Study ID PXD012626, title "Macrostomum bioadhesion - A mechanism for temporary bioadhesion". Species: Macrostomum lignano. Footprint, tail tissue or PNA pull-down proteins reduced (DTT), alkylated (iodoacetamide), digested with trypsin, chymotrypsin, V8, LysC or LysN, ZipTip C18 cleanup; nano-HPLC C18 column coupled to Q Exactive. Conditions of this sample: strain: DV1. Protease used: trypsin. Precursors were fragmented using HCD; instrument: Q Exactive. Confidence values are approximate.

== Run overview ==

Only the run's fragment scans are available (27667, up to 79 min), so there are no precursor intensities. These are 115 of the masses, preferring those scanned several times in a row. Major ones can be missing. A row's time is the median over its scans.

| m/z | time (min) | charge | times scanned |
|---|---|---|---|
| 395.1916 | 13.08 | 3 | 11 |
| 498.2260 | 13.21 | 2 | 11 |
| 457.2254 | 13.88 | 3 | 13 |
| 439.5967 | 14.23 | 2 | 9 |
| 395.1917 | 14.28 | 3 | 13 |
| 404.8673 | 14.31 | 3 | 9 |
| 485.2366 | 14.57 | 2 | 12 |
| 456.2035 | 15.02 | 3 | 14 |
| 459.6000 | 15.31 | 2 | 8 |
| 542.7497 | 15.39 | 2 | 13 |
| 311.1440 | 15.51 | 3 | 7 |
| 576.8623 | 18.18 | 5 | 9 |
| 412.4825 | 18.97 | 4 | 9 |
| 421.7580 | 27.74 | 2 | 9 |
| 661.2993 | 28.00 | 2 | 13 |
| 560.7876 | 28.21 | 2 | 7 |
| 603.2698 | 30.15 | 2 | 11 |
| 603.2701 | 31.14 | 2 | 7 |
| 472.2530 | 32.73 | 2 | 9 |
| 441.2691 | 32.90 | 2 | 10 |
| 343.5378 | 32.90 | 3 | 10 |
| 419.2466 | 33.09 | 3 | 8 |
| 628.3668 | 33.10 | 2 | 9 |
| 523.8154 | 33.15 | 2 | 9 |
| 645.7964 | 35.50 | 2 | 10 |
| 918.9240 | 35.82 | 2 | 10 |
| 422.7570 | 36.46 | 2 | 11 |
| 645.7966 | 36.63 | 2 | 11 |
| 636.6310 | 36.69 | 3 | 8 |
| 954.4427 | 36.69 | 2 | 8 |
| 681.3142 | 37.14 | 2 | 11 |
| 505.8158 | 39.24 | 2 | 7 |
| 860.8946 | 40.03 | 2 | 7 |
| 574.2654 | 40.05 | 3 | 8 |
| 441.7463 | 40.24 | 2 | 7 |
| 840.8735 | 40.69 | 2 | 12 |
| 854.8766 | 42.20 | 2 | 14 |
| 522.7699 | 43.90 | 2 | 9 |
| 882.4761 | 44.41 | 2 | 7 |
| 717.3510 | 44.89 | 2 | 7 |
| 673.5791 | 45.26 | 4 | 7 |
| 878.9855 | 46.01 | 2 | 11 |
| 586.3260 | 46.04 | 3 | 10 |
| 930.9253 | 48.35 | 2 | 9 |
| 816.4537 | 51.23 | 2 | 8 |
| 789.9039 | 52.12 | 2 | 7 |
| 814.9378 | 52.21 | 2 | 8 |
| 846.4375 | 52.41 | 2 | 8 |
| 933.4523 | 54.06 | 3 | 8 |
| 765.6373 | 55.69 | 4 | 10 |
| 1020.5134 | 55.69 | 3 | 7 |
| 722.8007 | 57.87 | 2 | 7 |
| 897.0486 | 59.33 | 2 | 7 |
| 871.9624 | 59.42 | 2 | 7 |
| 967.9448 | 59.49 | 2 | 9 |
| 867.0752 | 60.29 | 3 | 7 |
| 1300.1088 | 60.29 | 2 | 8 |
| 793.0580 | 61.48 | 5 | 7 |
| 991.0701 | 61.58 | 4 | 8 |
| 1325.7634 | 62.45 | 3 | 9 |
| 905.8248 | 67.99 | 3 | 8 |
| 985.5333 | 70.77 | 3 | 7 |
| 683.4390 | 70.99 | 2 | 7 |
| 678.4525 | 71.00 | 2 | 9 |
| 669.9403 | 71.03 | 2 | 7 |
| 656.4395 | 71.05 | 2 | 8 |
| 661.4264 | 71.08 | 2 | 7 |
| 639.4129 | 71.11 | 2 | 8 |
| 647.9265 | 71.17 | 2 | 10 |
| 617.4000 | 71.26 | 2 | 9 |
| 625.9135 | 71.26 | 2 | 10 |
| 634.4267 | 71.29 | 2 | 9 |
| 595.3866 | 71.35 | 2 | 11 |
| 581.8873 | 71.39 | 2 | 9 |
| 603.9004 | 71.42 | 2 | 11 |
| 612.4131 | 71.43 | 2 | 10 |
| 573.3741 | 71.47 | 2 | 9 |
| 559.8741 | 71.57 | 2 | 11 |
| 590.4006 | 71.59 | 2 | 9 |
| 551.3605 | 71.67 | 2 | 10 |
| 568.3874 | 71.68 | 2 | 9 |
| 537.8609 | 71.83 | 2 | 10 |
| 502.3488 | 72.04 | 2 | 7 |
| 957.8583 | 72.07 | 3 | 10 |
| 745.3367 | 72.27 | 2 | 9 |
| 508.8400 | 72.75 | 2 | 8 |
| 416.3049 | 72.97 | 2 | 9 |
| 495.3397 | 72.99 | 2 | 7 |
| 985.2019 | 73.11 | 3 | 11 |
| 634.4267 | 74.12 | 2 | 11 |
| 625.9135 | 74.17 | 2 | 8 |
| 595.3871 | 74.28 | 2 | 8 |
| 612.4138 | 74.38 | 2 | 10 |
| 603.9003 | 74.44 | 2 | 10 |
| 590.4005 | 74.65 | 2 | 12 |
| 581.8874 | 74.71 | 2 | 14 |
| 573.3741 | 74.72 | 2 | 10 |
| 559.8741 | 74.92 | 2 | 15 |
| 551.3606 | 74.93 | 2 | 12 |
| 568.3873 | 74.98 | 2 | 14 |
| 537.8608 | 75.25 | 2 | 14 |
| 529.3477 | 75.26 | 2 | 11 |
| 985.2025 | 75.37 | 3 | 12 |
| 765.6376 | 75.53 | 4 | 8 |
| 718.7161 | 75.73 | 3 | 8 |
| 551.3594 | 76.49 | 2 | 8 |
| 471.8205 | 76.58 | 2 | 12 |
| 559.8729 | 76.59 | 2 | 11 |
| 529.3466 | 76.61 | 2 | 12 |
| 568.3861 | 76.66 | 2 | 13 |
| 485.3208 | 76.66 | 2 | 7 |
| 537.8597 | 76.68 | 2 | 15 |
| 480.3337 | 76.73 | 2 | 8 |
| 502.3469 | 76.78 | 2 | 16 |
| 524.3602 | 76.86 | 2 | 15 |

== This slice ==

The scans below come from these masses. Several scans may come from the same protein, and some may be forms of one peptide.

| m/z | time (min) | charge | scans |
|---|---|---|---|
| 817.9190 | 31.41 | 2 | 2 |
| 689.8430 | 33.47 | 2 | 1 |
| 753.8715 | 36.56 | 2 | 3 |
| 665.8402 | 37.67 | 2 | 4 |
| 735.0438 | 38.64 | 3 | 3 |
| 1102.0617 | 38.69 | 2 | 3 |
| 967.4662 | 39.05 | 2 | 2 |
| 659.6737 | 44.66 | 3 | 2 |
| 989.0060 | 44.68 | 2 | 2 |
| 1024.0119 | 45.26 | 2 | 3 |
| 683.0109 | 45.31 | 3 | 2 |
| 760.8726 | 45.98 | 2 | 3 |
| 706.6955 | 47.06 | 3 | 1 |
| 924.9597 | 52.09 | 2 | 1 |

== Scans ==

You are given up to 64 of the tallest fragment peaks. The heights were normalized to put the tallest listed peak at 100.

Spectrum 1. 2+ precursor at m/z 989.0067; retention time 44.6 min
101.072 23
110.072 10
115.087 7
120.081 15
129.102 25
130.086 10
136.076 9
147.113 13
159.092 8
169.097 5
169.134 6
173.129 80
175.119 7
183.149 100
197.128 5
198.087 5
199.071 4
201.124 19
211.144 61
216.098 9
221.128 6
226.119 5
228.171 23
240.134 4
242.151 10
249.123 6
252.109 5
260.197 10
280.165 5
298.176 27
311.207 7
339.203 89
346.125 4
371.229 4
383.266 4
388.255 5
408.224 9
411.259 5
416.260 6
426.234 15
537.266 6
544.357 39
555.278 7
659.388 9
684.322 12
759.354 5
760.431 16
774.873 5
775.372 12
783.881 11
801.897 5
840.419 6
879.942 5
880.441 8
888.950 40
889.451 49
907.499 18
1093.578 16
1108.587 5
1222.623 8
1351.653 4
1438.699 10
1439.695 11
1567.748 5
Peak identities: 147.11 y1 +K | 260.20 y2 +L | 388.26 y3 +Q | 544.36 y4 +R | 659.39 y5 +D | 760.43 y6 +T | 907.50 y7 +F | 1093.58 y8 +W | 1222.62 y9 +E | 1351.65 y10 +E | 1438.70 y11 +S | 783.88 y12++ +Q | 840.42 y13++ +L | 888.95 y14++ +P | 201.12 b2 +SL | 298.18 b3 +P | 411.26 b4 +L | 129.10 y1-H2O | 130.09 y1-NH3 | 371.23 y3-NH3 | 774.87 y12-H2O++ | 775.37 y12-NH3++ | 879.94 y14-H2O++ | 880.44 y14-NH3++ | 280.17 b3-H2O | 173.13 a2 | 383.27 a4 | 183.15 int(LP-CO) | 198.09 int(QS-H2O) | 211.14 int(LP) | 216.10 int(QS) | 221.13 int(FT-CO) | 242.15 int(LQ) | 249.12 int(FT) | 339.20 int(PLQ) | 346.13 int(SEE) | 426.23 int(PLQS) | 555.28 int(PLQSE) | 684.32 int(PLQSEE) | 101.07 imm Q | 120.08 imm F | 159.09 imm W | 889.45 y14++ iso1 | 1439.70 y11 iso1
Peptide call: SLPLQSEEWFTDRQLK (99%)
Source protein: VWFD domain-containing protein (A0A1I8JE62)

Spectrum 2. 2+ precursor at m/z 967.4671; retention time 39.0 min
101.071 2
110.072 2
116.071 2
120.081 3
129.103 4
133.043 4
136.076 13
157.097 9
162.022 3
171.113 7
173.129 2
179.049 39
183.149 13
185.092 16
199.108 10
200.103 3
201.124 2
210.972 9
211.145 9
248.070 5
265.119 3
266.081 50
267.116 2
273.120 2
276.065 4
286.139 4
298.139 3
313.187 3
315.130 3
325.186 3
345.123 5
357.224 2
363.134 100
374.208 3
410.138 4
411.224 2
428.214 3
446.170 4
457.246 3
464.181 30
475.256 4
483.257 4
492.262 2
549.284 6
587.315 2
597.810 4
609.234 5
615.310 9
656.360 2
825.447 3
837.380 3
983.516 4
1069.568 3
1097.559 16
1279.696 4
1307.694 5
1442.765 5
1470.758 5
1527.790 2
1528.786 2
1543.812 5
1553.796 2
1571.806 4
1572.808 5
Peak identities: 179.05 y1 +C(+57.02) | 266.08 y2 +S | 363.13 y3 +P | 464.18 y4 +T | 837.38 y7 +PLY | 201.12 b2 +SI | 357.22 b3 +R | 615.31 b5 +EE | 825.45 b7 +PL | 983.52 b9 +SA | 492.26 b9++ | 1097.56 b10 +N | 549.28 b10++ | 597.81 b11++ +P | 1307.69 b12 +L | 1470.76 b13 +Y | 1571.81 b14 +T | 248.07 y2-H2O | 345.12 y3-H2O | 446.17 y4-H2O | 609.23 y5-H2O | 483.26 b9-H2O++ | 1553.80 b14-H2O | 173.13 a2 | 587.32 a5 | 1069.57 a10 | 1279.70 a12 | 1442.77 a13 | 1543.81 a14 | 157.10 int(PS-CO) | 171.11 int(TP-CO) | 183.15 int(PL-CO) | 185.09 int(PS) | 199.11 int(TP) | 211.15 int(PL) | 265.12 int(YT) | 273.12 int(SAN) | 286.14 int(TPS) | 325.19 int(NPL) | 374.21 int(PLY) | 475.26 int(PLYT) | 133.04 imm C(cam) | 136.08 imm Y | 1572.81 b14 iso1
Peptide call: SIREEPLSANPLYTPSC(+57.02) (99%)
Source protein: VWFD domain-containing protein (A0A1I8JE62)

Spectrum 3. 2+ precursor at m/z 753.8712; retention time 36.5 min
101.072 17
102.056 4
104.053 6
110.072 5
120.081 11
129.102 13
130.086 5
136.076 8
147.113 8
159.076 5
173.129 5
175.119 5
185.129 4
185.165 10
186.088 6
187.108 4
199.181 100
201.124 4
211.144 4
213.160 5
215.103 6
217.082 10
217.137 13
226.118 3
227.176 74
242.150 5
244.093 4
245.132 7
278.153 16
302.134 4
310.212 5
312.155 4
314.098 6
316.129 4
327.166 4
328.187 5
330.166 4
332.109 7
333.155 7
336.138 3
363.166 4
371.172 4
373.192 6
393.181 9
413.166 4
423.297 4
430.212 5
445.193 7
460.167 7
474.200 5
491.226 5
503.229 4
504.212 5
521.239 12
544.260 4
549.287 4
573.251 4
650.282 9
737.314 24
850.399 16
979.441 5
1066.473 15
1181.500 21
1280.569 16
Peak identities: 147.11 y1 +K | 278.15 y2 +M | 393.18 y3 +D | 521.24 y4 +Q | 650.28 y5 +E | 737.31 y6 +S | 850.40 y7 +L | 979.44 y8 +E | 1066.47 y9 +S | 1181.50 y10 +D | 1280.57 y11 +V | 227.18 b2 +LL | 129.10 y1-H2O | 130.09 y1-NH3 | 503.23 y4-H2O | 504.21 y4-NH3 | 199.18 a2 | 173.13 int(LS-CO) | 185.17 int(LV-CO) | 187.11 int(VD-CO) | 201.12 int(LS) | 213.16 int(LV) | 215.10 int(VD) | 217.08 int(SE) | 244.09 int(QD) | 302.13 int(VDS) | 312.16 int(SEL-H2O) | 314.10 int(DSE-H2O) | 328.19 int(LVD) | 330.17 int(SEL) | 332.11 int(DSE) | 445.19 int(DSEL) | 460.17 int(SEQD) | 101.07 imm Q | 102.06 imm E | 104.05 imm M
Peptide call: LLVDSELSEQDMK (99%)
Source protein: VWFD domain-containing protein (A0A1I8JE62)

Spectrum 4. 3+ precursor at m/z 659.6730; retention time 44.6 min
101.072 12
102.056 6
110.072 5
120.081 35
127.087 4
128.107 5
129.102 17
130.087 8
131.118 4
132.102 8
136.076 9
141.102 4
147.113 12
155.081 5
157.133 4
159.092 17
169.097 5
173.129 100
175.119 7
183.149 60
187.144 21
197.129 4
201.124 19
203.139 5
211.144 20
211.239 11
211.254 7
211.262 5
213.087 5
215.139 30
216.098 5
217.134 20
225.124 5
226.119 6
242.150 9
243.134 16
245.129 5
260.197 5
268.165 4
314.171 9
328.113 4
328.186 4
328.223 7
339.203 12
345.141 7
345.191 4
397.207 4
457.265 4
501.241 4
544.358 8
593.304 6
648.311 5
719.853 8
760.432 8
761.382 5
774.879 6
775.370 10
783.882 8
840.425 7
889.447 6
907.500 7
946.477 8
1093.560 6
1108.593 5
Same neutral mass as scan 1, at another charge and at about the same time. The peaks in common include that scan's b2, y1, y2, y4, y6, y7, y12++ and y13++.
Peak identities: 147.11 y1 +K | 260.20 y2 +L | 544.36 y4 +RQ | 760.43 y6 +TD | 907.50 y7 +F | 719.85 y11++ | 783.88 y12++ +Q | 840.43 y13++ +L | 201.12 b2 +SL | 129.10 y1-H2O | 130.09 y1-NH3 | 774.88 y12-H2O++ | 775.37 y12-NH3++ | 173.13 a2 | 339.20 int(PLQ) | 345.14 int(QSE) | 501.24 int(TDRQ) | 101.07 imm Q | 102.06 imm E | 120.08 imm F | 159.09 imm W
Peptide call: SLPLQSEEWFTDRQLK (99%)
Source protein: VWFD domain-containing protein (A0A1I8JE62)

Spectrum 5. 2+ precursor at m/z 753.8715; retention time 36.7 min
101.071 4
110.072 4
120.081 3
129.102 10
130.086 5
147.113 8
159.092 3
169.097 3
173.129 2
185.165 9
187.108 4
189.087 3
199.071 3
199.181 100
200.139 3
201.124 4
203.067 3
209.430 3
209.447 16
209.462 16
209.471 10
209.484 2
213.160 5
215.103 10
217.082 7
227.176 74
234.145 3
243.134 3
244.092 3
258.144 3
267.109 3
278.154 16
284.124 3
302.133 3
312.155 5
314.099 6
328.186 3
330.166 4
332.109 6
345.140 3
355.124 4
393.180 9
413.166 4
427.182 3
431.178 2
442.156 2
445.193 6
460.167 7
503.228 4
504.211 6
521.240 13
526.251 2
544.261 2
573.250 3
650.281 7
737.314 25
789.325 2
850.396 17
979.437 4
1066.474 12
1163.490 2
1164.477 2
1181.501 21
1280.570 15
The same precursor as scan 3 and at about the same time. Recurring here: scan 3's y4, y5, y6, y7, y8, y9, y10 and y11.
Peak identities: 147.11 y1 +K | 278.15 y2 +M | 393.18 y3 +D | 521.24 y4 +Q | 650.28 y5 +E | 737.31 y6 +S | 850.40 y7 +L | 979.44 y8 +E | 1066.47 y9 +S | 1181.50 y10 +D | 1280.57 y11 +V | 227.18 b2 +LL | 129.10 y1-H2O | 130.09 y1-NH3 | 503.23 y4-H2O | 504.21 y4-NH3 | 1163.49 y10-H2O | 1164.48 y10-NH3 | 199.18 a2 | 173.13 int(LS-CO) | 185.17 int(LV-CO) | 187.11 int(VD-CO) | 189.09 int(SE-CO) | 199.07 int(SE-H2O) | 201.12 int(LS) | 203.07 int(DS) | 213.16 int(LV) | 215.10 int(VD) | 217.08 int(SE) | 243.13 int(EL) | 244.09 int(QD) | 284.12 int(VDS-H2O) | 302.13 int(VDS) | 312.16 int(SEL-H2O) | 314.10 int(DSE-H2O) | 328.19 int(LVD) | 330.17 int(SEL) | 332.11 int(DSE) | 345.14 int(SEQ) | 431.18 int(VDSE) | 445.19 int(DSEL) | 460.17 int(SEQD) | 101.07 imm Q
Peptide call: LLVDSELSEQDMK (99%)
Source protein: VWFD domain-containing protein (A0A1I8JE62)

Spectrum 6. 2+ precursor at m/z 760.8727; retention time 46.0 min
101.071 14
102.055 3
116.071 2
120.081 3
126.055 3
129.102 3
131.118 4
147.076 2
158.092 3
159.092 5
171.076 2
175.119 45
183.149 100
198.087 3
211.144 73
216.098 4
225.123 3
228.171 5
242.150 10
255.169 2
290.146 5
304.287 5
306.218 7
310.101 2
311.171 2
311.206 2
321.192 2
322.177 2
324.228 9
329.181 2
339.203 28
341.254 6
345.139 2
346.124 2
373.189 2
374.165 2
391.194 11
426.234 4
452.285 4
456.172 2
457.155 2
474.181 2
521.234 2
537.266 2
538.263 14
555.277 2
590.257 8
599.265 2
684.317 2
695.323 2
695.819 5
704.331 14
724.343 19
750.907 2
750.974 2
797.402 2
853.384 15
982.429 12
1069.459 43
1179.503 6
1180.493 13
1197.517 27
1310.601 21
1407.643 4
Peak identities: 175.12 y1 +R | 290.15 y2 +D | 391.19 y3 +T | 538.26 y4 +F | 724.34 y5 +W | 853.38 y6 +E | 982.43 y7 +E | 1069.46 y8 +S | 1197.52 y9 +Q | 599.27 y9++ | 1310.60 y10 +L | 1407.64 y11 +P | 704.33 y11++ | 211.14 b2 +LP | 324.23 b3 +L | 452.29 b4 +Q | 797.40 b7 +SEE | 158.09 y1-NH3 | 374.17 y3-NH3 | 521.23 y4-NH3 | 1179.50 y9-H2O | 1180.49 y9-NH3 | 590.26 y9-H2O++ | 695.32 y11-H2O++ | 695.82 y11-NH3++ | 306.22 b3-H2O | 183.15 a2 | 198.09 int(QS-H2O) | 216.10 int(QS) | 242.15 int(LQ) | 311.17 int(LQS-H2O) | 329.18 int(LQS) | 339.20 int(PLQ) | 345.14 int(QSE) | 346.12 int(SEE) | 426.23 int(PLQS) | 474.18 int(QSEE) | 555.28 int(PLQSE) | 684.32 int(PLQSEE) | 101.07 imm Q | 102.06 imm E | 120.08 imm F | 159.09 imm W
Peptide call: LPLQSEEWFTDR (99%)
Source protein: VWFD domain-containing protein (A0A1I8JE62)

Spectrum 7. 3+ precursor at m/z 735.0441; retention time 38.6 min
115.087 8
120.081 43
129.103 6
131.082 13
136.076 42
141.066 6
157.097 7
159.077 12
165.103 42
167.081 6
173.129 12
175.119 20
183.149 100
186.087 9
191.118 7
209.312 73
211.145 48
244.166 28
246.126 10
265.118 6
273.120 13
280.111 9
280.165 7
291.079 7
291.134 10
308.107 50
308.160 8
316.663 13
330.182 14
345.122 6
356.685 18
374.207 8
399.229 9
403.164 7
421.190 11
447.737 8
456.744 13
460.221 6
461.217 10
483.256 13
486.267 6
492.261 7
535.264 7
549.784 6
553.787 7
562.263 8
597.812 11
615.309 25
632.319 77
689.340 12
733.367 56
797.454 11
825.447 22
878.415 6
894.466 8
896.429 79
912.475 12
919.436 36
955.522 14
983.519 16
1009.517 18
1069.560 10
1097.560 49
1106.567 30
Compared with scan 2, this peptide measures about 269.19 Da heavier. Recurring here: scan 2's b5, b7, b9, b9++, b10 and b11++. Moved by the same mass: that scan's y2 to 535.26 (y4 here), y3 to 632.32 (y5 here), y4 to 733.37 (y6 here), y7 to 1106.57 (y9 here).
Peak identities: 175.12 y1 +R | 535.26 y4 +SC(+57.02)L | 632.32 y5 +P | 316.66 y5++ | 733.37 y6 +T | 896.43 y7 +Y | 1009.52 y8 +L | 1106.57 y9 +P | 553.79 y9++ | 486.27 b4 | 615.31 b5 +E | 308.16 b5++ | 356.69 b6++ +P | 825.45 b7 +L | 912.48 b8 +S | 456.74 b8++ | 983.52 b9 +A | 492.26 b9++ | 1097.56 b10 +N | 597.81 b11++ +P | 878.42 y7-H2O | 894.47 b8-H2O | 447.74 b8-H2O++ | 483.26 b9-H2O++ | 173.13 a2 | 797.45 a7 | 955.52 a9 | 1069.56 a10 | 131.08 int(SA-CO) | 141.07 int(SA-H2O) | 159.08 int(SA) | 183.15 int(PL-CO) | 186.09 int(AN) | 211.15 int(PL) | 265.12 int(YT) | 273.12 int(SAN) | 345.12 int(PSC(+57.02)) | 374.21 int(PLY) | 136.08 imm Y
Peptide call: SIREEPLSANPLYTPSC(+57.02)LR (99%)
Source protein: VWFD domain-containing protein (A0A1I8JE62)

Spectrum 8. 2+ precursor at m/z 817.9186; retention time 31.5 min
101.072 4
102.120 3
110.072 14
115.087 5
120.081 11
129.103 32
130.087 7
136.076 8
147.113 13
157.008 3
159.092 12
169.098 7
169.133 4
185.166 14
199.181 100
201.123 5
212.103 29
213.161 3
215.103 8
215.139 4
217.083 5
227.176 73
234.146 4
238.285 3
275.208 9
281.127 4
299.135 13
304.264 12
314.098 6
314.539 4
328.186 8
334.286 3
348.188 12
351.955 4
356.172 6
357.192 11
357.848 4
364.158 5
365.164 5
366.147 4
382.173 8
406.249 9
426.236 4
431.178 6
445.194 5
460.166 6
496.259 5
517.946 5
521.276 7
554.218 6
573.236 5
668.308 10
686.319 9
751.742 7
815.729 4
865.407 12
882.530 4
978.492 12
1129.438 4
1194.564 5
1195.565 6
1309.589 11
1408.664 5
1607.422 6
Against scan 5, the neutral mass is about 128.09 Da heavier. The peaks in common include that scan's b2 and y1. Moved by the same mass: scan 5's y2 to 406.25 (y3 here), y3 to 521.28 (y4 here), y6 to 865.41 (y7 here), y7 to 978.49 (y8 here), y9 to 1194.56 (y10 here).
Peak identities: 147.11 y1 +K | 275.21 y2 +K | 406.25 y3 +M | 521.28 y4 +D | 865.41 y7 +SEQ | 978.49 y8 +L | 1194.56 y10 +SE | 1309.59 y11 +D | 1408.66 y12 +V | 227.18 b2 +LL | 129.10 y1-H2O | 130.09 y1-NH3 | 199.18 a2 | 185.17 int(LV-CO) | 201.12 int(LS) | 213.16 int(LV) | 215.10 int(VD) | 217.08 int(SE) | 328.19 int(LVD) | 431.18 int(VDSE) | 445.19 int(DSEL) | 460.17 int(SEQD) | 101.07 imm Q | 1195.57 y10 iso1
Peptide call: LLVDSELSEQDMKK (99%)
Source protein: VWFD domain-containing protein (A0A1I8JE62)

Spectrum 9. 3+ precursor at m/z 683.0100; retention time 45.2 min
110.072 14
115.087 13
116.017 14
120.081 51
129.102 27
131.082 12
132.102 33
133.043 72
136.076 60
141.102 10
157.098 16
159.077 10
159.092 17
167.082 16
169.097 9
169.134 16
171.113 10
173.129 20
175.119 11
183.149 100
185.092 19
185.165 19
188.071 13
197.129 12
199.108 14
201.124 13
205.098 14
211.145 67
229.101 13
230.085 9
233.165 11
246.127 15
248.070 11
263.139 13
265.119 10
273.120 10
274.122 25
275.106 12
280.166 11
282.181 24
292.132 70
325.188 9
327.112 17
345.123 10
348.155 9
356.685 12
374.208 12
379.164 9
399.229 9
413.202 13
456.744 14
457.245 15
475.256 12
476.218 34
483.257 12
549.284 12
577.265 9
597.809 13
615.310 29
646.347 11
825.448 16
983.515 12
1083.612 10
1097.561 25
Compared with scan 2, this peptide measures about 113.09 Da heavier. The peaks in common include scan 2's b2, b5, b7, b9, b10, b10++ and b11++. Shifted by that mass: scan 2's y1 to 292.13 (y2 here), y2 to 379.16 (y3 here), y3 to 476.22 (y4 here), y4 to 577.27 (y5 here).
Peak identities: 132.10 y1 +L | 292.13 y2 +C(+57.02) | 379.16 y3 +S | 476.22 y4 +P | 577.27 y5 +T | 201.12 b2 +SI | 615.31 b5 +REE | 356.69 b6++ +P | 825.45 b7 +L | 456.74 b8++ +S | 983.52 b9 +A | 1097.56 b10 +N | 549.28 b10++ | 597.81 b11++ +P | 274.12 y2-H2O | 483.26 b9-H2O++ | 173.13 a2 | 273.12 int(SAN) | 325.19 int(NPL) | 327.11 int(PSC(+57.02)-H2O) | 345.12 int(PSC(+57.02)) | 374.21 int(PLY) | 475.26 int(PLYT) | 133.04 imm C(cam) | 136.08 imm Y | 457.25 b8++ iso1
Peptide call: SIREEPLSANPLYTPSC(+57.02)L (99%)
Source protein: VWFD domain-containing protein (A0A1I8JE62)

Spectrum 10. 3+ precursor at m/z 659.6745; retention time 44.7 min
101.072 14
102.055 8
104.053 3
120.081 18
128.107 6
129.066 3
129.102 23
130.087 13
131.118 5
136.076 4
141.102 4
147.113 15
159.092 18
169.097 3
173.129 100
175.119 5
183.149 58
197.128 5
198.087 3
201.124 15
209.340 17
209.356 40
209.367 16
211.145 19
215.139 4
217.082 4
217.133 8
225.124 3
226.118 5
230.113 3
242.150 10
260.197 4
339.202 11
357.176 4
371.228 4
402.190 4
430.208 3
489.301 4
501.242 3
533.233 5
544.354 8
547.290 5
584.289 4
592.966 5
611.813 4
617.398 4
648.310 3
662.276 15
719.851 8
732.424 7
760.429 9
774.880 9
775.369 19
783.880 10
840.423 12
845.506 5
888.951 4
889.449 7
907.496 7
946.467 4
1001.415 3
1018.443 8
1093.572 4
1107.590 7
The same neutral mass as scan 1, at another charge and at about the same time. The peaks in common include that scan's y2, y4, y6, y7, y8, y12++, y13++ and y14++.
Peak identities: 147.11 y1 +K | 260.20 y2 +L | 544.35 y4 +RQ | 760.43 y6 +TD | 907.50 y7 +F | 1093.57 y8 +W | 547.29 y8++ | 611.81 y9++ +E | 719.85 y11++ +SE | 783.88 y12++ +Q | 840.42 y13++ +L | 888.95 y14++ +P | 592.97 y14+++ | 201.12 b2 +SL | 129.10 y1-H2O | 130.09 y1-NH3 | 371.23 y3-NH3 | 774.88 y12-H2O++ | 775.37 y12-NH3++ | 173.13 a2 | 183.15 int(LP-CO) | 211.15 int(LP) | 217.08 int(SE) | 242.15 int(LQ) | 339.20 int(PLQ) | 501.24 int(TDRQ) | 101.07 imm Q | 102.06 imm E | 120.08 imm F | 159.09 imm W | 889.45 y14++ iso1
Peptide call: SLPLQSEEWFTDRQLK (99%)
Source protein: VWFD domain-containing protein (A0A1I8JE62)

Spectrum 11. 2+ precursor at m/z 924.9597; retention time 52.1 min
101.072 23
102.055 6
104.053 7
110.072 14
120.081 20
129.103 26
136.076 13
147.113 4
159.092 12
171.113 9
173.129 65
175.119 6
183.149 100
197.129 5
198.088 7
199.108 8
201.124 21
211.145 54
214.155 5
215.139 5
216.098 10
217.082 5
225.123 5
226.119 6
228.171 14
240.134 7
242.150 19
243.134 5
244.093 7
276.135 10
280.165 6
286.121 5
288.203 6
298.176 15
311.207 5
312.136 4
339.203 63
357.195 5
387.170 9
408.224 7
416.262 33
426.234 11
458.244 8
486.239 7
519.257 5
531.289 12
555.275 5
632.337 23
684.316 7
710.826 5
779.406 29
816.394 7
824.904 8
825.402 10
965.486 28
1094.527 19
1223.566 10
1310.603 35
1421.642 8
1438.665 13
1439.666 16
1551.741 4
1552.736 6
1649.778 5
Against scan 4, this peptide measures about 128.09 Da lighter. Shared peaks include that scan's b2. Shifted by that mass: that scan's y4 to 416.26 (y3 here), y6 to 632.34 (y5 here), y7 to 779.41 (y6 here).
Peak identities: 416.26 y3 +RQL | 531.29 y4 +D | 632.34 y5 +T | 779.41 y6 +F | 965.49 y7 +W | 1094.53 y8 +E | 1223.57 y9 +E | 1310.60 y10 +S | 1438.67 y11 +Q | 1551.74 y12 +L | 824.90 y13++ +P | 201.12 b2 +SL | 298.18 b3 +P | 242.15 y2-H2O | 243.13 y2-NH3 | 1421.64 y11-NH3 | 710.83 y11-H2O++ | 816.39 y13-NH3++ | 280.17 b3-H2O | 173.13 a2 | 183.15 int(LP-CO) | 198.09 int(QS-H2O) | 211.15 int(LP) | 216.10 int(QS) | 217.08 int(SE) | 339.20 int(PLQ) | 426.23 int(PLQS) | 555.28 int(PLQSE) | 684.32 int(PLQSEE) | 101.07 imm Q | 102.06 imm E | 120.08 imm F | 159.09 imm W | 825.40 y13++ iso1 | 1439.67 y11 iso1 | 1552.74 y12 iso1
Peptide call: SLPLQSEEWFTDRQL (99%)
Source protein: VWFD domain-containing protein (A0A1I8JE62)

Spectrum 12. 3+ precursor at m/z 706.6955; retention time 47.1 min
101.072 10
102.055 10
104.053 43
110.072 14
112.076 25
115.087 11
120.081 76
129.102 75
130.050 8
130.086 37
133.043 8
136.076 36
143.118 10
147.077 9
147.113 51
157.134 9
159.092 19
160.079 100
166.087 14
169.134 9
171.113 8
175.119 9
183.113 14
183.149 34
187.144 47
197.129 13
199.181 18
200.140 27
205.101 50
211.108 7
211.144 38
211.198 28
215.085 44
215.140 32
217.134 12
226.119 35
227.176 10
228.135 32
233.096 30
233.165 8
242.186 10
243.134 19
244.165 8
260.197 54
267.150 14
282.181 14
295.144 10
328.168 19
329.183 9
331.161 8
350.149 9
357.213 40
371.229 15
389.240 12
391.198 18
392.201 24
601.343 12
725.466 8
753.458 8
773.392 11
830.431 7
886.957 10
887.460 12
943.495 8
Peak identities: 147.11 y1 +K | 260.20 y2 +I | 389.24 y3 +E | 601.34 y10++ | 773.39 y13++ +NDD | 886.96 y15++ +NI | 943.50 y16++ +L | 233.10 b2 +MT | 129.10 y1-H2O | 130.09 y1-NH3 | 242.19 y2-H2O | 371.23 y3-H2O | 215.09 b2-H2O | 328.17 b3-H2O | 205.10 a2 | 329.18 int(TLN) | 102.06 imm E | 104.05 imm M | 887.46 y15++ iso1
Peptide call: MTLNINDDEREIATIEIK (90%)
Source protein: VWFD domain-containing protein (A0A1I8JE62)

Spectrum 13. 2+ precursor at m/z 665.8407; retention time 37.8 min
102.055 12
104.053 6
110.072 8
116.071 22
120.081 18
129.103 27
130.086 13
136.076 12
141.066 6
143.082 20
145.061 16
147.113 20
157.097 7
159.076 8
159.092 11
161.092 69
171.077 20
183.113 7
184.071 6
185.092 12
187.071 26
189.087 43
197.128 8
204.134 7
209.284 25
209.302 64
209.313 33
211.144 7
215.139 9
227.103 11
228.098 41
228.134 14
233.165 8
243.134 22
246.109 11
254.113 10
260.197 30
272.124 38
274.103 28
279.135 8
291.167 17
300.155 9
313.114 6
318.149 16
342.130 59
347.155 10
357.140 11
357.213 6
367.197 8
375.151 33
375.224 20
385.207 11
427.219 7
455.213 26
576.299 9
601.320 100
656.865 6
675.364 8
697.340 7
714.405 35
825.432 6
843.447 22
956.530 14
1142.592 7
Peak identities: 147.11 y1 +K | 260.20 y2 +L | 375.22 y3 +D | 601.32 y5 +PE | 714.41 y6 +L | 843.45 y7 +E | 956.53 y8 +I | 1142.59 y10 +GE | 189.09 b2 +TS | 246.11 b3 +G | 375.15 b4 +E | 129.10 y1-H2O | 130.09 y1-NH3 | 357.21 y3-H2O | 825.43 y7-H2O | 171.08 b2-H2O | 228.10 b3-H2O | 357.14 b4-H2O | 161.09 a2 | 347.16 a4 | 145.06 int(SG) | 159.08 int(GE-CO) | 187.07 int(GE) | 211.14 int(LP) | 215.14 int(EI-CO) | 227.10 int(PE) | 243.13 int(EI) | 274.10 int(SGE) | 300.16 int(GEI) | 342.13 int(PED) | 455.21 int(LPED) | 102.06 imm E
Peptide call: TSGEIELPEDLK (99%)
Source protein: VWFD domain-containing protein (A0A1I8JE62)

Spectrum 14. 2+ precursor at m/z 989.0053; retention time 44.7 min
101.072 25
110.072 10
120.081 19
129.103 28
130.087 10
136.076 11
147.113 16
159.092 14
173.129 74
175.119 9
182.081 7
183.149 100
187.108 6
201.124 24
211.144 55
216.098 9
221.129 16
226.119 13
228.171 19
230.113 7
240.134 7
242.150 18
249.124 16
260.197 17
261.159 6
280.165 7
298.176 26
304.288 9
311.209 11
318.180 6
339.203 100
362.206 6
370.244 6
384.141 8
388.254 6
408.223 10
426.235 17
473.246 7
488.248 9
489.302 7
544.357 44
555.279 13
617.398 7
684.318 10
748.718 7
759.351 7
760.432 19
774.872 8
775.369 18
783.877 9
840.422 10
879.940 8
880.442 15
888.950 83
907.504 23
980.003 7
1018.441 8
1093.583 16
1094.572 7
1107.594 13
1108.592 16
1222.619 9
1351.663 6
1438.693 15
The same neutral mass as scan 4, in a different charge state and at about the same time. The peaks in common include that scan's b2, y1, y2, y4, y6, y7, y12++ and y13++.
Peak identities: 147.11 y1 +K | 260.20 y2 +L | 388.25 y3 +Q | 544.36 y4 +R | 760.43 y6 +TD | 907.50 y7 +F | 1093.58 y8 +W | 1222.62 y9 +E | 1351.66 y10 +E | 1438.69 y11 +S | 783.88 y12++ +Q | 840.42 y13++ +L | 888.95 y14++ +P | 201.12 b2 +SL | 298.18 b3 +P | 129.10 y1-H2O | 130.09 y1-NH3 | 370.24 y3-H2O | 774.87 y12-H2O++ | 775.37 y12-NH3++ | 879.94 y14-H2O++ | 880.44 y14-NH3++ | 280.17 b3-H2O | 173.13 a2 | 980.00 precursor-H2O++ | 183.15 int(LP-CO) | 211.14 int(LP) | 216.10 int(QS) | 221.13 int(FT-CO) | 242.15 int(LQ) | 249.12 int(FT) | 339.20 int(PLQ) | 426.24 int(PLQS) | 555.28 int(PLQSE) | 684.32 int(PLQSEE) | 101.07 imm Q | 120.08 imm F | 159.09 imm W
Peptide call: SLPLQSEEWFTDRQLK (99%)
Source protein: VWFD domain-containing protein (A0A1I8JE62)

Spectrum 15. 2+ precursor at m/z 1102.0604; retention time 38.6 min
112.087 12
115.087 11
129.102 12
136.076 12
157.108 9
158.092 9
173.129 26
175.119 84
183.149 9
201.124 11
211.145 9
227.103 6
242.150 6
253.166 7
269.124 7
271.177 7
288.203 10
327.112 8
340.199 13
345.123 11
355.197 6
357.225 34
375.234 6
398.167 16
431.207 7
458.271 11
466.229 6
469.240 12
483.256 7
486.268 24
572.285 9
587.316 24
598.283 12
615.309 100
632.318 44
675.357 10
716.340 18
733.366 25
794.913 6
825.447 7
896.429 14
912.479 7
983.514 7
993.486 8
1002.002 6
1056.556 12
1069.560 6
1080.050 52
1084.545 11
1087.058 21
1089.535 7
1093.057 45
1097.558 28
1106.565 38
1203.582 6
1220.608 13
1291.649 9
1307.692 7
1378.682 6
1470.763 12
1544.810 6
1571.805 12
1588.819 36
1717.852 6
The same neutral mass as scan 7, at another charge and at about the same time. Recurring here: scan 7's b8, b9, b10, y1, y5, y6, y7 and y9.
Peak identities: 175.12 y1 +R | 288.20 y2 +L | 632.32 y5 +PSC(+57.02) | 733.37 y6 +T | 896.43 y7 +Y | 1106.57 y9 +PL | 1220.61 y10 +N | 1291.65 y11 +A | 1378.68 y12 +S | 1588.82 y14 +PL | 794.91 y14++ | 1717.85 y15 +E | 1002.00 y17++ +RE | 201.12 b2 +SI | 357.23 b3 +R | 486.27 b4 +E | 615.31 b5 +E | 825.45 b7 +PL | 912.48 b8 +S | 983.51 b9 +A | 1097.56 b10 +N | 1307.69 b12 +PL | 1470.76 b13 +Y | 1571.81 b14 +T | 157.11 y1-H2O | 158.09 y1-NH3 | 271.18 y2-NH3 | 431.21 y3-NH3 | 716.34 y6-NH3 | 1089.54 y9-NH3 | 1203.58 y10-NH3 | 993.49 y17-NH3++ | 340.20 b3-NH3 | 469.24 b4-NH3 | 598.28 b5-NH3 | 483.26 b9-H2O++ | 173.13 a2 | 458.27 a4 | 587.32 a5 | 1069.56 a10 | 1093.06 precursor-H2O++ | 183.15 int(PL-CO) | 211.15 int(PL) | 227.10 int(EP) | 327.11 int(PSC(+57.02)-H2O) | 345.12 int(PSC(+57.02)) | 112.09 imm R-NH3 | 136.08 imm Y
Peptide call: SIREEPLSANPLYTPSC(+57.02)LR (99%)
Source protein: VWFD domain-containing protein (A0A1I8JE62)

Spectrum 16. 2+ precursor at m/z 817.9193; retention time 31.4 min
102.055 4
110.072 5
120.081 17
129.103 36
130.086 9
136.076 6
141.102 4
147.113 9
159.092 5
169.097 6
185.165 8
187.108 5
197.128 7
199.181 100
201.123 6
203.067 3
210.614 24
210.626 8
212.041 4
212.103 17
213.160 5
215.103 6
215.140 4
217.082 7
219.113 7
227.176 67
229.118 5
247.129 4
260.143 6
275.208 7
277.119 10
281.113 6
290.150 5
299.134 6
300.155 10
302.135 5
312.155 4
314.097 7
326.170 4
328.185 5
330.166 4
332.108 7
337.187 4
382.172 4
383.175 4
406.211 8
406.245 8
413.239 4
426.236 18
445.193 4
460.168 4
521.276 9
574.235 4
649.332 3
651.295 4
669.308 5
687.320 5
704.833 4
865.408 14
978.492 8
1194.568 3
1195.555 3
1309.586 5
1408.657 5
Same precursor as scan 8 and at about the same time. The peaks in common include that scan's y2, y3, y4, y7, y8, y10, y11 and y12.
Peak identities: 147.11 y1 +K | 275.21 y2 +K | 406.25 y3 +M | 521.28 y4 +D | 649.33 y5 +Q | 865.41 y7 +SE | 978.49 y8 +L | 1194.57 y10 +SE | 1309.59 y11 +D | 1408.66 y12 +V | 704.83 y12++ | 227.18 b2 +LL | 129.10 y1-H2O | 130.09 y1-NH3 | 199.18 a2 | 185.17 int(LV-CO) | 187.11 int(VD-CO) | 201.12 int(LS) | 203.07 int(DS) | 213.16 int(LV) | 215.10 int(VD) | 217.08 int(SE) | 260.14 int(MK) | 302.14 int(VDS) | 312.16 int(SEL-H2O) | 314.10 int(DSE-H2O) | 328.19 int(LVD) | 330.17 int(SEL) | 332.11 int(DSE) | 445.19 int(DSEL) | 460.17 int(SEQD) | 102.06 imm E
Peptide call: LLVDSELSEQDMKK (99%)
Source protein: VWFD domain-containing protein (A0A1I8JE62)

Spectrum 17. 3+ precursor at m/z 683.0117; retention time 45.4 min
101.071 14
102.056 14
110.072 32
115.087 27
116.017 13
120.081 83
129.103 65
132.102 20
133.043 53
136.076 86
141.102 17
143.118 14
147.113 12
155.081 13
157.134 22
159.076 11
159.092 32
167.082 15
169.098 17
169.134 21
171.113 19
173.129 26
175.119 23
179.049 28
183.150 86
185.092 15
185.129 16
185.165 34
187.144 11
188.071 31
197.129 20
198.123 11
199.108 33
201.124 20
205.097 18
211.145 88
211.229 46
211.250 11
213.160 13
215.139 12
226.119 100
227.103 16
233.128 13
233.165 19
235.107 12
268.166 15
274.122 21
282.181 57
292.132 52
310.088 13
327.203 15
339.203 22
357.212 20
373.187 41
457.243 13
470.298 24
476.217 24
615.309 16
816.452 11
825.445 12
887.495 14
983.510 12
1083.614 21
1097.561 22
Same precursor as scan 9 and at about the same time. Recurring here: scan 9's b2, b5, b7, b9, b10, y1, y2 and y4.
Peak identities: 132.10 y1 +L | 292.13 y2 +C(+57.02) | 476.22 y4 +PS | 201.12 b2 +SI | 615.31 b5 +REE | 825.45 b7 +PL | 983.51 b9 +SA | 1097.56 b10 +N | 274.12 y2-H2O | 173.13 a2 | 102.06 imm E | 133.04 imm C(cam) | 136.08 imm Y
Peptide call: SIREEPLSANPLYTPSC(+57.02)L (90%)
Source protein: VWFD domain-containing protein (A0A1I8JE62)

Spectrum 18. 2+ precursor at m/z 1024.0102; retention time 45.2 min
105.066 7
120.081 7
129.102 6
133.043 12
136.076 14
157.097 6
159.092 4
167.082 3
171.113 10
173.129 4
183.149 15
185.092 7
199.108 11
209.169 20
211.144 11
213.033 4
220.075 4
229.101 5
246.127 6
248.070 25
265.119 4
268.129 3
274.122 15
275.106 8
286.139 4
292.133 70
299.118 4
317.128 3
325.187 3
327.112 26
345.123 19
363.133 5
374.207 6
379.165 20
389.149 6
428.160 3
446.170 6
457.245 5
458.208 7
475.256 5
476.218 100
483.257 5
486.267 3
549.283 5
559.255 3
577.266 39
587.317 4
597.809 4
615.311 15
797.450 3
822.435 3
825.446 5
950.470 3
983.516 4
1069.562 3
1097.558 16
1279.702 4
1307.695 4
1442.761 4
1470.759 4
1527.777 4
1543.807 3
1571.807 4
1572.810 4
The same neutral mass as scan 9, in a different charge state and at about the same time. Shared peaks include that scan's b9, b10, b10++, b11++, y2, y3, y4 and y5.
Peak identities: 292.13 y2 +C(+57.02)L | 379.17 y3 +S | 476.22 y4 +P | 577.27 y5 +T | 950.47 y8 +PLY | 486.27 b4 | 615.31 b5 +E | 825.45 b7 +PL | 983.52 b9 +SA | 1097.56 b10 +N | 549.28 b10++ | 597.81 b11++ +P | 1307.70 b12 +L | 1470.76 b13 +Y | 1571.81 b14 +T | 274.12 y2-H2O | 458.21 y4-H2O | 559.26 y5-H2O | 483.26 b9-H2O++ | 173.13 a2 | 587.32 a5 | 797.45 a7 | 1069.56 a10 | 1279.70 a12 | 1442.76 a13 | 1543.81 a14 | 157.10 int(PS-CO) | 167.08 int(PS-H2O) | 171.11 int(TP-CO) | 183.15 int(PL-CO) | 185.09 int(PS) | 199.11 int(TP) | 211.14 int(PL) | 220.08 int(SC(+57.02)-CO) | 248.07 int(SC(+57.02)) | 265.12 int(YT) | 268.13 int(TPS-H2O) | 286.14 int(TPS) | 325.19 int(NPL) | 327.11 int(PSC(+57.02)-H2O) | 345.12 int(PSC(+57.02)) | 374.21 int(PLY) | 446.17 int(TPSC(+57.02)) | 475.26 int(PLYT) | 133.04 imm C(cam) | 136.08 imm Y | 1572.81 b14 iso1
Peptide call: SIREEPLSANPLYTPSC(+57.02)L (99%)
Source protein: VWFD domain-containing protein (A0A1I8JE62)

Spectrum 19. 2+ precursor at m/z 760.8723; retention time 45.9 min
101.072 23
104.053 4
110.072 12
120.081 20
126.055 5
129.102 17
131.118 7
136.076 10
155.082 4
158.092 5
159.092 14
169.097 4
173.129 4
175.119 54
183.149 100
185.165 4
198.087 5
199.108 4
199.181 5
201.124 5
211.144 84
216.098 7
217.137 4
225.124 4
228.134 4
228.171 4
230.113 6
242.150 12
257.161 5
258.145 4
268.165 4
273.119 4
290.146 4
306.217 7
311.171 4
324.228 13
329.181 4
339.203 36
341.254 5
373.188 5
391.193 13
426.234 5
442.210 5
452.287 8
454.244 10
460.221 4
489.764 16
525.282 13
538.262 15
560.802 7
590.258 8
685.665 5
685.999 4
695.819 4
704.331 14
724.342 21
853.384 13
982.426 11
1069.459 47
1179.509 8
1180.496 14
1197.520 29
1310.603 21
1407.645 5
The same precursor as scan 6 and at about the same time. Shared peaks include scan 6's y5, y6, y7, y8, y9, y10, y11 and y11++.
Peak identities: 175.12 y1 +R | 290.15 y2 +D | 391.19 y3 +T | 538.26 y4 +F | 724.34 y5 +W | 853.38 y6 +E | 982.43 y7 +E | 1069.46 y8 +S | 1197.52 y9 +Q | 1310.60 y10 +L | 1407.65 y11 +P | 704.33 y11++ | 211.14 b2 +LP | 324.23 b3 +L | 452.29 b4 +Q | 158.09 y1-NH3 | 273.12 y2-NH3 | 1179.51 y9-H2O | 1180.50 y9-NH3 | 590.26 y9-H2O++ | 695.82 y11-NH3++ | 306.22 b3-H2O | 183.15 a2 | 198.09 int(QS-H2O) | 216.10 int(QS) | 242.15 int(LQ) | 311.17 int(LQS-H2O) | 329.18 int(LQS) | 339.20 int(PLQ) | 426.23 int(PLQS) | 101.07 imm Q | 120.08 imm F | 159.09 imm W
Peptide call: LPLQSEEWFTDR (99%)
Source protein: VWFD domain-containing protein (A0A1I8JE62)

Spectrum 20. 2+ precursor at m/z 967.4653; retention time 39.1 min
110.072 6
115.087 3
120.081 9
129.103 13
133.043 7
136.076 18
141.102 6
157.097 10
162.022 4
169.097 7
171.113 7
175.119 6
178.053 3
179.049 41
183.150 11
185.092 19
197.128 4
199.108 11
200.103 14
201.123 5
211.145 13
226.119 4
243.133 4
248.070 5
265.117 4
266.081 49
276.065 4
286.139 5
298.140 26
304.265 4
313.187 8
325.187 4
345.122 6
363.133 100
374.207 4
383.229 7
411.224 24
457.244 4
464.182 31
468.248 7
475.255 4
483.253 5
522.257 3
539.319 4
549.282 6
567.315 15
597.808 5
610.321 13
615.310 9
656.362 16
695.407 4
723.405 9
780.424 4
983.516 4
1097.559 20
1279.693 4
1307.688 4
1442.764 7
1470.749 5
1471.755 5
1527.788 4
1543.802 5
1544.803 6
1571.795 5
The same precursor as scan 2 and at about the same time. Recurring here: scan 2's b11++, b12, b13, b14, y1, y2, y3 and y4.
Peak identities: 179.05 y1 +C(+57.02) | 266.08 y2 +S | 363.13 y3 +P | 464.18 y4 +T | 201.12 b2 +SI | 615.31 b5 +REE | 983.52 b9 | 1097.56 b10 +N | 549.28 b10++ | 597.81 b11++ +P | 1307.69 b12 +L | 1470.75 b13 +Y | 1571.80 b14 +T | 248.07 y2-H2O | 345.12 y3-H2O | 483.25 b9-H2O++ | 1279.69 a12 | 1442.76 a13 | 1543.80 a14 | 157.10 int(PS-CO) | 171.11 int(TP-CO) | 183.15 int(PL-CO) | 185.09 int(PS) | 199.11 int(TP) | 211.15 int(PL) | 265.12 int(YT) | 286.14 int(TPS) | 325.19 int(NPL) | 374.21 int(PLY) | 475.26 int(PLYT) | 133.04 imm C(cam) | 136.08 imm Y | 1471.76 b13 iso1 | 1544.80 a14 iso1
Peptide call: SIREEPLSANPLYTPSC(+57.02) (99%)
Source protein: VWFD domain-containing protein (A0A1I8JE62)

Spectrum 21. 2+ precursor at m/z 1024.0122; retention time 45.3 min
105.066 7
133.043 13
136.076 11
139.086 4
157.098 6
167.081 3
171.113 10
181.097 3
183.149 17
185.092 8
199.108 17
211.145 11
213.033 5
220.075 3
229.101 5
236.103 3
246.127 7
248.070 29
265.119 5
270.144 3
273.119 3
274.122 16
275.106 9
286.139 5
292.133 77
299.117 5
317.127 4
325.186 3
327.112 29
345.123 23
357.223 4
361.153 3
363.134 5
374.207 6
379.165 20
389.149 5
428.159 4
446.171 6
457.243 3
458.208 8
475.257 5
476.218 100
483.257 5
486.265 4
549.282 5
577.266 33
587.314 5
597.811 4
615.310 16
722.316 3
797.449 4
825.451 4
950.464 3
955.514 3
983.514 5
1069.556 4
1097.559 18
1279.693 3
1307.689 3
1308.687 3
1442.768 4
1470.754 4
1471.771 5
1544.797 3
The same neutral mass as scan 9, in a different charge state and at about the same time. Recurring here: scan 9's b9, b10, b10++, b11++, y2, y3, y4 and y5.
Peak identities: 292.13 y2 +C(+57.02)L | 379.17 y3 +S | 476.22 y4 +P | 577.27 y5 +T | 950.46 y8 +PLY | 357.22 b3 +SIR | 486.27 b4 +E | 615.31 b5 +E | 825.45 b7 +PL | 983.51 b9 +SA | 1097.56 b10 +N | 549.28 b10++ | 597.81 b11++ +P | 1307.69 b12 +L | 1470.75 b13 +Y | 274.12 y2-H2O | 361.15 y3-H2O | 458.21 y4-H2O | 722.32 y6-H2O | 483.26 b9-H2O++ | 587.31 a5 | 797.45 a7 | 1279.69 a12 | 1442.77 a13 | 157.10 int(PS-CO) | 167.08 int(PS-H2O) | 171.11 int(TP-CO) | 181.10 int(TP-H2O) | 183.15 int(PL-CO) | 185.09 int(PS) | 199.11 int(TP) | 211.15 int(PL) | 220.08 int(SC(+57.02)-CO) | 248.07 int(SC(+57.02)) | 265.12 int(YT) | 273.12 int(SAN) | 286.14 int(TPS) | 325.19 int(NPL) | 327.11 int(PSC(+57.02)-H2O) | 345.12 int(PSC(+57.02)) | 374.21 int(PLY) | 446.17 int(TPSC(+57.02)) | 475.26 int(PLYT) | 133.04 imm C(cam) | 136.08 imm Y | 1308.69 b12 iso1
Peptide call: SIREEPLSANPLYTPSC(+57.02)L (99%)
Source protein: VWFD domain-containing protein (A0A1I8JE62)

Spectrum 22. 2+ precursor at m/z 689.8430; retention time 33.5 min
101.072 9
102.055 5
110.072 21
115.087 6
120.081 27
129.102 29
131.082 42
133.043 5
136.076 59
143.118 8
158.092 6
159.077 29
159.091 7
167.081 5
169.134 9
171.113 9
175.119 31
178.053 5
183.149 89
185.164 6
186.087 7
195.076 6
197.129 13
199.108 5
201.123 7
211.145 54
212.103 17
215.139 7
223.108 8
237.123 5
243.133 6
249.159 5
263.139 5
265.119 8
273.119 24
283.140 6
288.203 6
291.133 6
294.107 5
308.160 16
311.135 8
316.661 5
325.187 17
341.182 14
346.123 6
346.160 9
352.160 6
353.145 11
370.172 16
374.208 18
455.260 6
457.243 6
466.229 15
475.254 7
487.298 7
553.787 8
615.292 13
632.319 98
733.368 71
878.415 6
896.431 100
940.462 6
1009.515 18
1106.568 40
Compared with scan 15, this peptide measures about 824.43 Da lighter. Shared peaks include that scan's y1, y2, y5, y6, y7 and y9. Moved by the same mass: scan 15's b9 to 159.08 (b2 here), b10 to 273.12 (b3 here).
Peak identities: 175.12 y1 +R | 288.20 y2 +L | 632.32 y5 +PSC(+57.02) | 733.37 y6 +T | 896.43 y7 +Y | 1009.52 y8 +L | 1106.57 y9 +P | 553.79 y9++ | 159.08 b2 +SA | 273.12 b3 +N | 370.17 b4 +P | 158.09 y1-NH3 | 615.29 y5-NH3 | 878.42 y7-H2O | 352.16 b4-H2O | 353.15 b4-NH3 | 466.23 b5-NH3 | 131.08 a2 | 171.11 int(TP-CO) | 183.15 int(PL-CO) | 186.09 int(AN) | 199.11 int(TP) | 211.15 int(PL) | 212.10 int(NP) | 237.12 int(YT-CO) | 265.12 int(YT) | 283.14 int(ANP) | 325.19 int(NPL) | 374.21 int(PLY) | 475.25 int(PLYT) | 133.04 imm C(cam) | 136.08 imm Y
Peptide call: SANPLYTPSC(+57.02)LR (99%)
Source protein: VWFD domain-containing protein (A0A1I8JE62)

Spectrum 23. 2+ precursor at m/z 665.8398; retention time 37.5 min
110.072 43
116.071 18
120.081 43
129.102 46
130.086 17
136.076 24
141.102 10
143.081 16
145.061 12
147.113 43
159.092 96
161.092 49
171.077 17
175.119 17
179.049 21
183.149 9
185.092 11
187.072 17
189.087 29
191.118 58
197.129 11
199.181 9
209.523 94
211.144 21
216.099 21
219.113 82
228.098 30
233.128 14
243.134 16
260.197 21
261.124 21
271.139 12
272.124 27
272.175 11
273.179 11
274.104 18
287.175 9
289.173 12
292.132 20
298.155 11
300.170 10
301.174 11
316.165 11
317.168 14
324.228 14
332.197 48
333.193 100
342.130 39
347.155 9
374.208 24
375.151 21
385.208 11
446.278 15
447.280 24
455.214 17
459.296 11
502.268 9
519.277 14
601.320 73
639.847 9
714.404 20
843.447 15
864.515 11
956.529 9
Same precursor as scan 13 and at about the same time. The peaks in common include scan 13's b2, b4, y1, y2, y5, y6, y7 and y8.
Peak identities: 147.11 y1 +K | 260.20 y2 +L | 601.32 y5 +PED | 714.40 y6 +L | 843.45 y7 +E | 956.53 y8 +I | 189.09 b2 +TS | 375.15 b4 +GE | 129.10 y1-H2O | 130.09 y1-NH3 | 171.08 b2-H2O | 228.10 b3-H2O | 161.09 a2 | 347.16 a4 | 274.10 int(SGE) | 342.13 int(PED) | 455.21 int(LPED)
Peptide call: TSGEIELPEDLK (99%)
Source protein: VWFD domain-containing protein (A0A1I8JE62)

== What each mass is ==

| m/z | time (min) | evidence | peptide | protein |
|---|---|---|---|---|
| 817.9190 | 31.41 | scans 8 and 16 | LLVDSELSEQDMKK | VWFD domain-containing protein (A0A1I8JE62) |
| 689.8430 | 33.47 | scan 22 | SANPLYTPSC(+57.02)LR | VWFD domain-containing protein (A0A1I8JE62) |
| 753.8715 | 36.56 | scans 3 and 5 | LLVDSELSEQDMK | VWFD domain-containing protein (A0A1I8JE62) |
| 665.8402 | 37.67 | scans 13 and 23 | TSGEIELPEDLK | VWFD domain-containing protein (A0A1I8JE62) |
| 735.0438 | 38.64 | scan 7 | SIREEPLSANPLYTPSC(+57.02)LR | VWFD domain-containing protein (A0A1I8JE62) |
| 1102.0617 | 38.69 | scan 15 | SIREEPLSANPLYTPSC(+57.02)LR | VWFD domain-containing protein (A0A1I8JE62) |
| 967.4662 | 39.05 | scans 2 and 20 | SIREEPLSANPLYTPSC(+57.02) | VWFD domain-containing protein (A0A1I8JE62) |
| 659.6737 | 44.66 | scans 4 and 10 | SLPLQSEEWFTDRQLK | VWFD domain-containing protein (A0A1I8JE62) |
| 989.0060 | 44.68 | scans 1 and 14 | SLPLQSEEWFTDRQLK | VWFD domain-containing protein (A0A1I8JE62) |
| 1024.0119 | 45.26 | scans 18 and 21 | SIREEPLSANPLYTPSC(+57.02)L | VWFD domain-containing protein (A0A1I8JE62) |
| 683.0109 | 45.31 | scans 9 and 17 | SIREEPLSANPLYTPSC(+57.02)L | VWFD domain-containing protein (A0A1I8JE62) |
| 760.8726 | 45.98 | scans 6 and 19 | LPLQSEEWFTDR | VWFD domain-containing protein (A0A1I8JE62) |
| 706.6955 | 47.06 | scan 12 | MTLNINDDEREIATIEIK | VWFD domain-containing protein (A0A1I8JE62) |
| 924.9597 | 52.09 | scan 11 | SLPLQSEEWFTDRQL | VWFD domain-containing protein (A0A1I8JE62) |

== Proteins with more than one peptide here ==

- Scans 1, 2, 3, 4, 5, 6, 7, 8, 9, 10, 11, 12, 13, 14, 15, 16, 17, 18, 19, 20, 21, 22 and 23: 11 peptides of VWFD domain-containing protein (A0A1I8JE62). These scans cover residues 1209-1220, 1225-1258, 1268-1281 and 1296-1314 of its 2081 residues.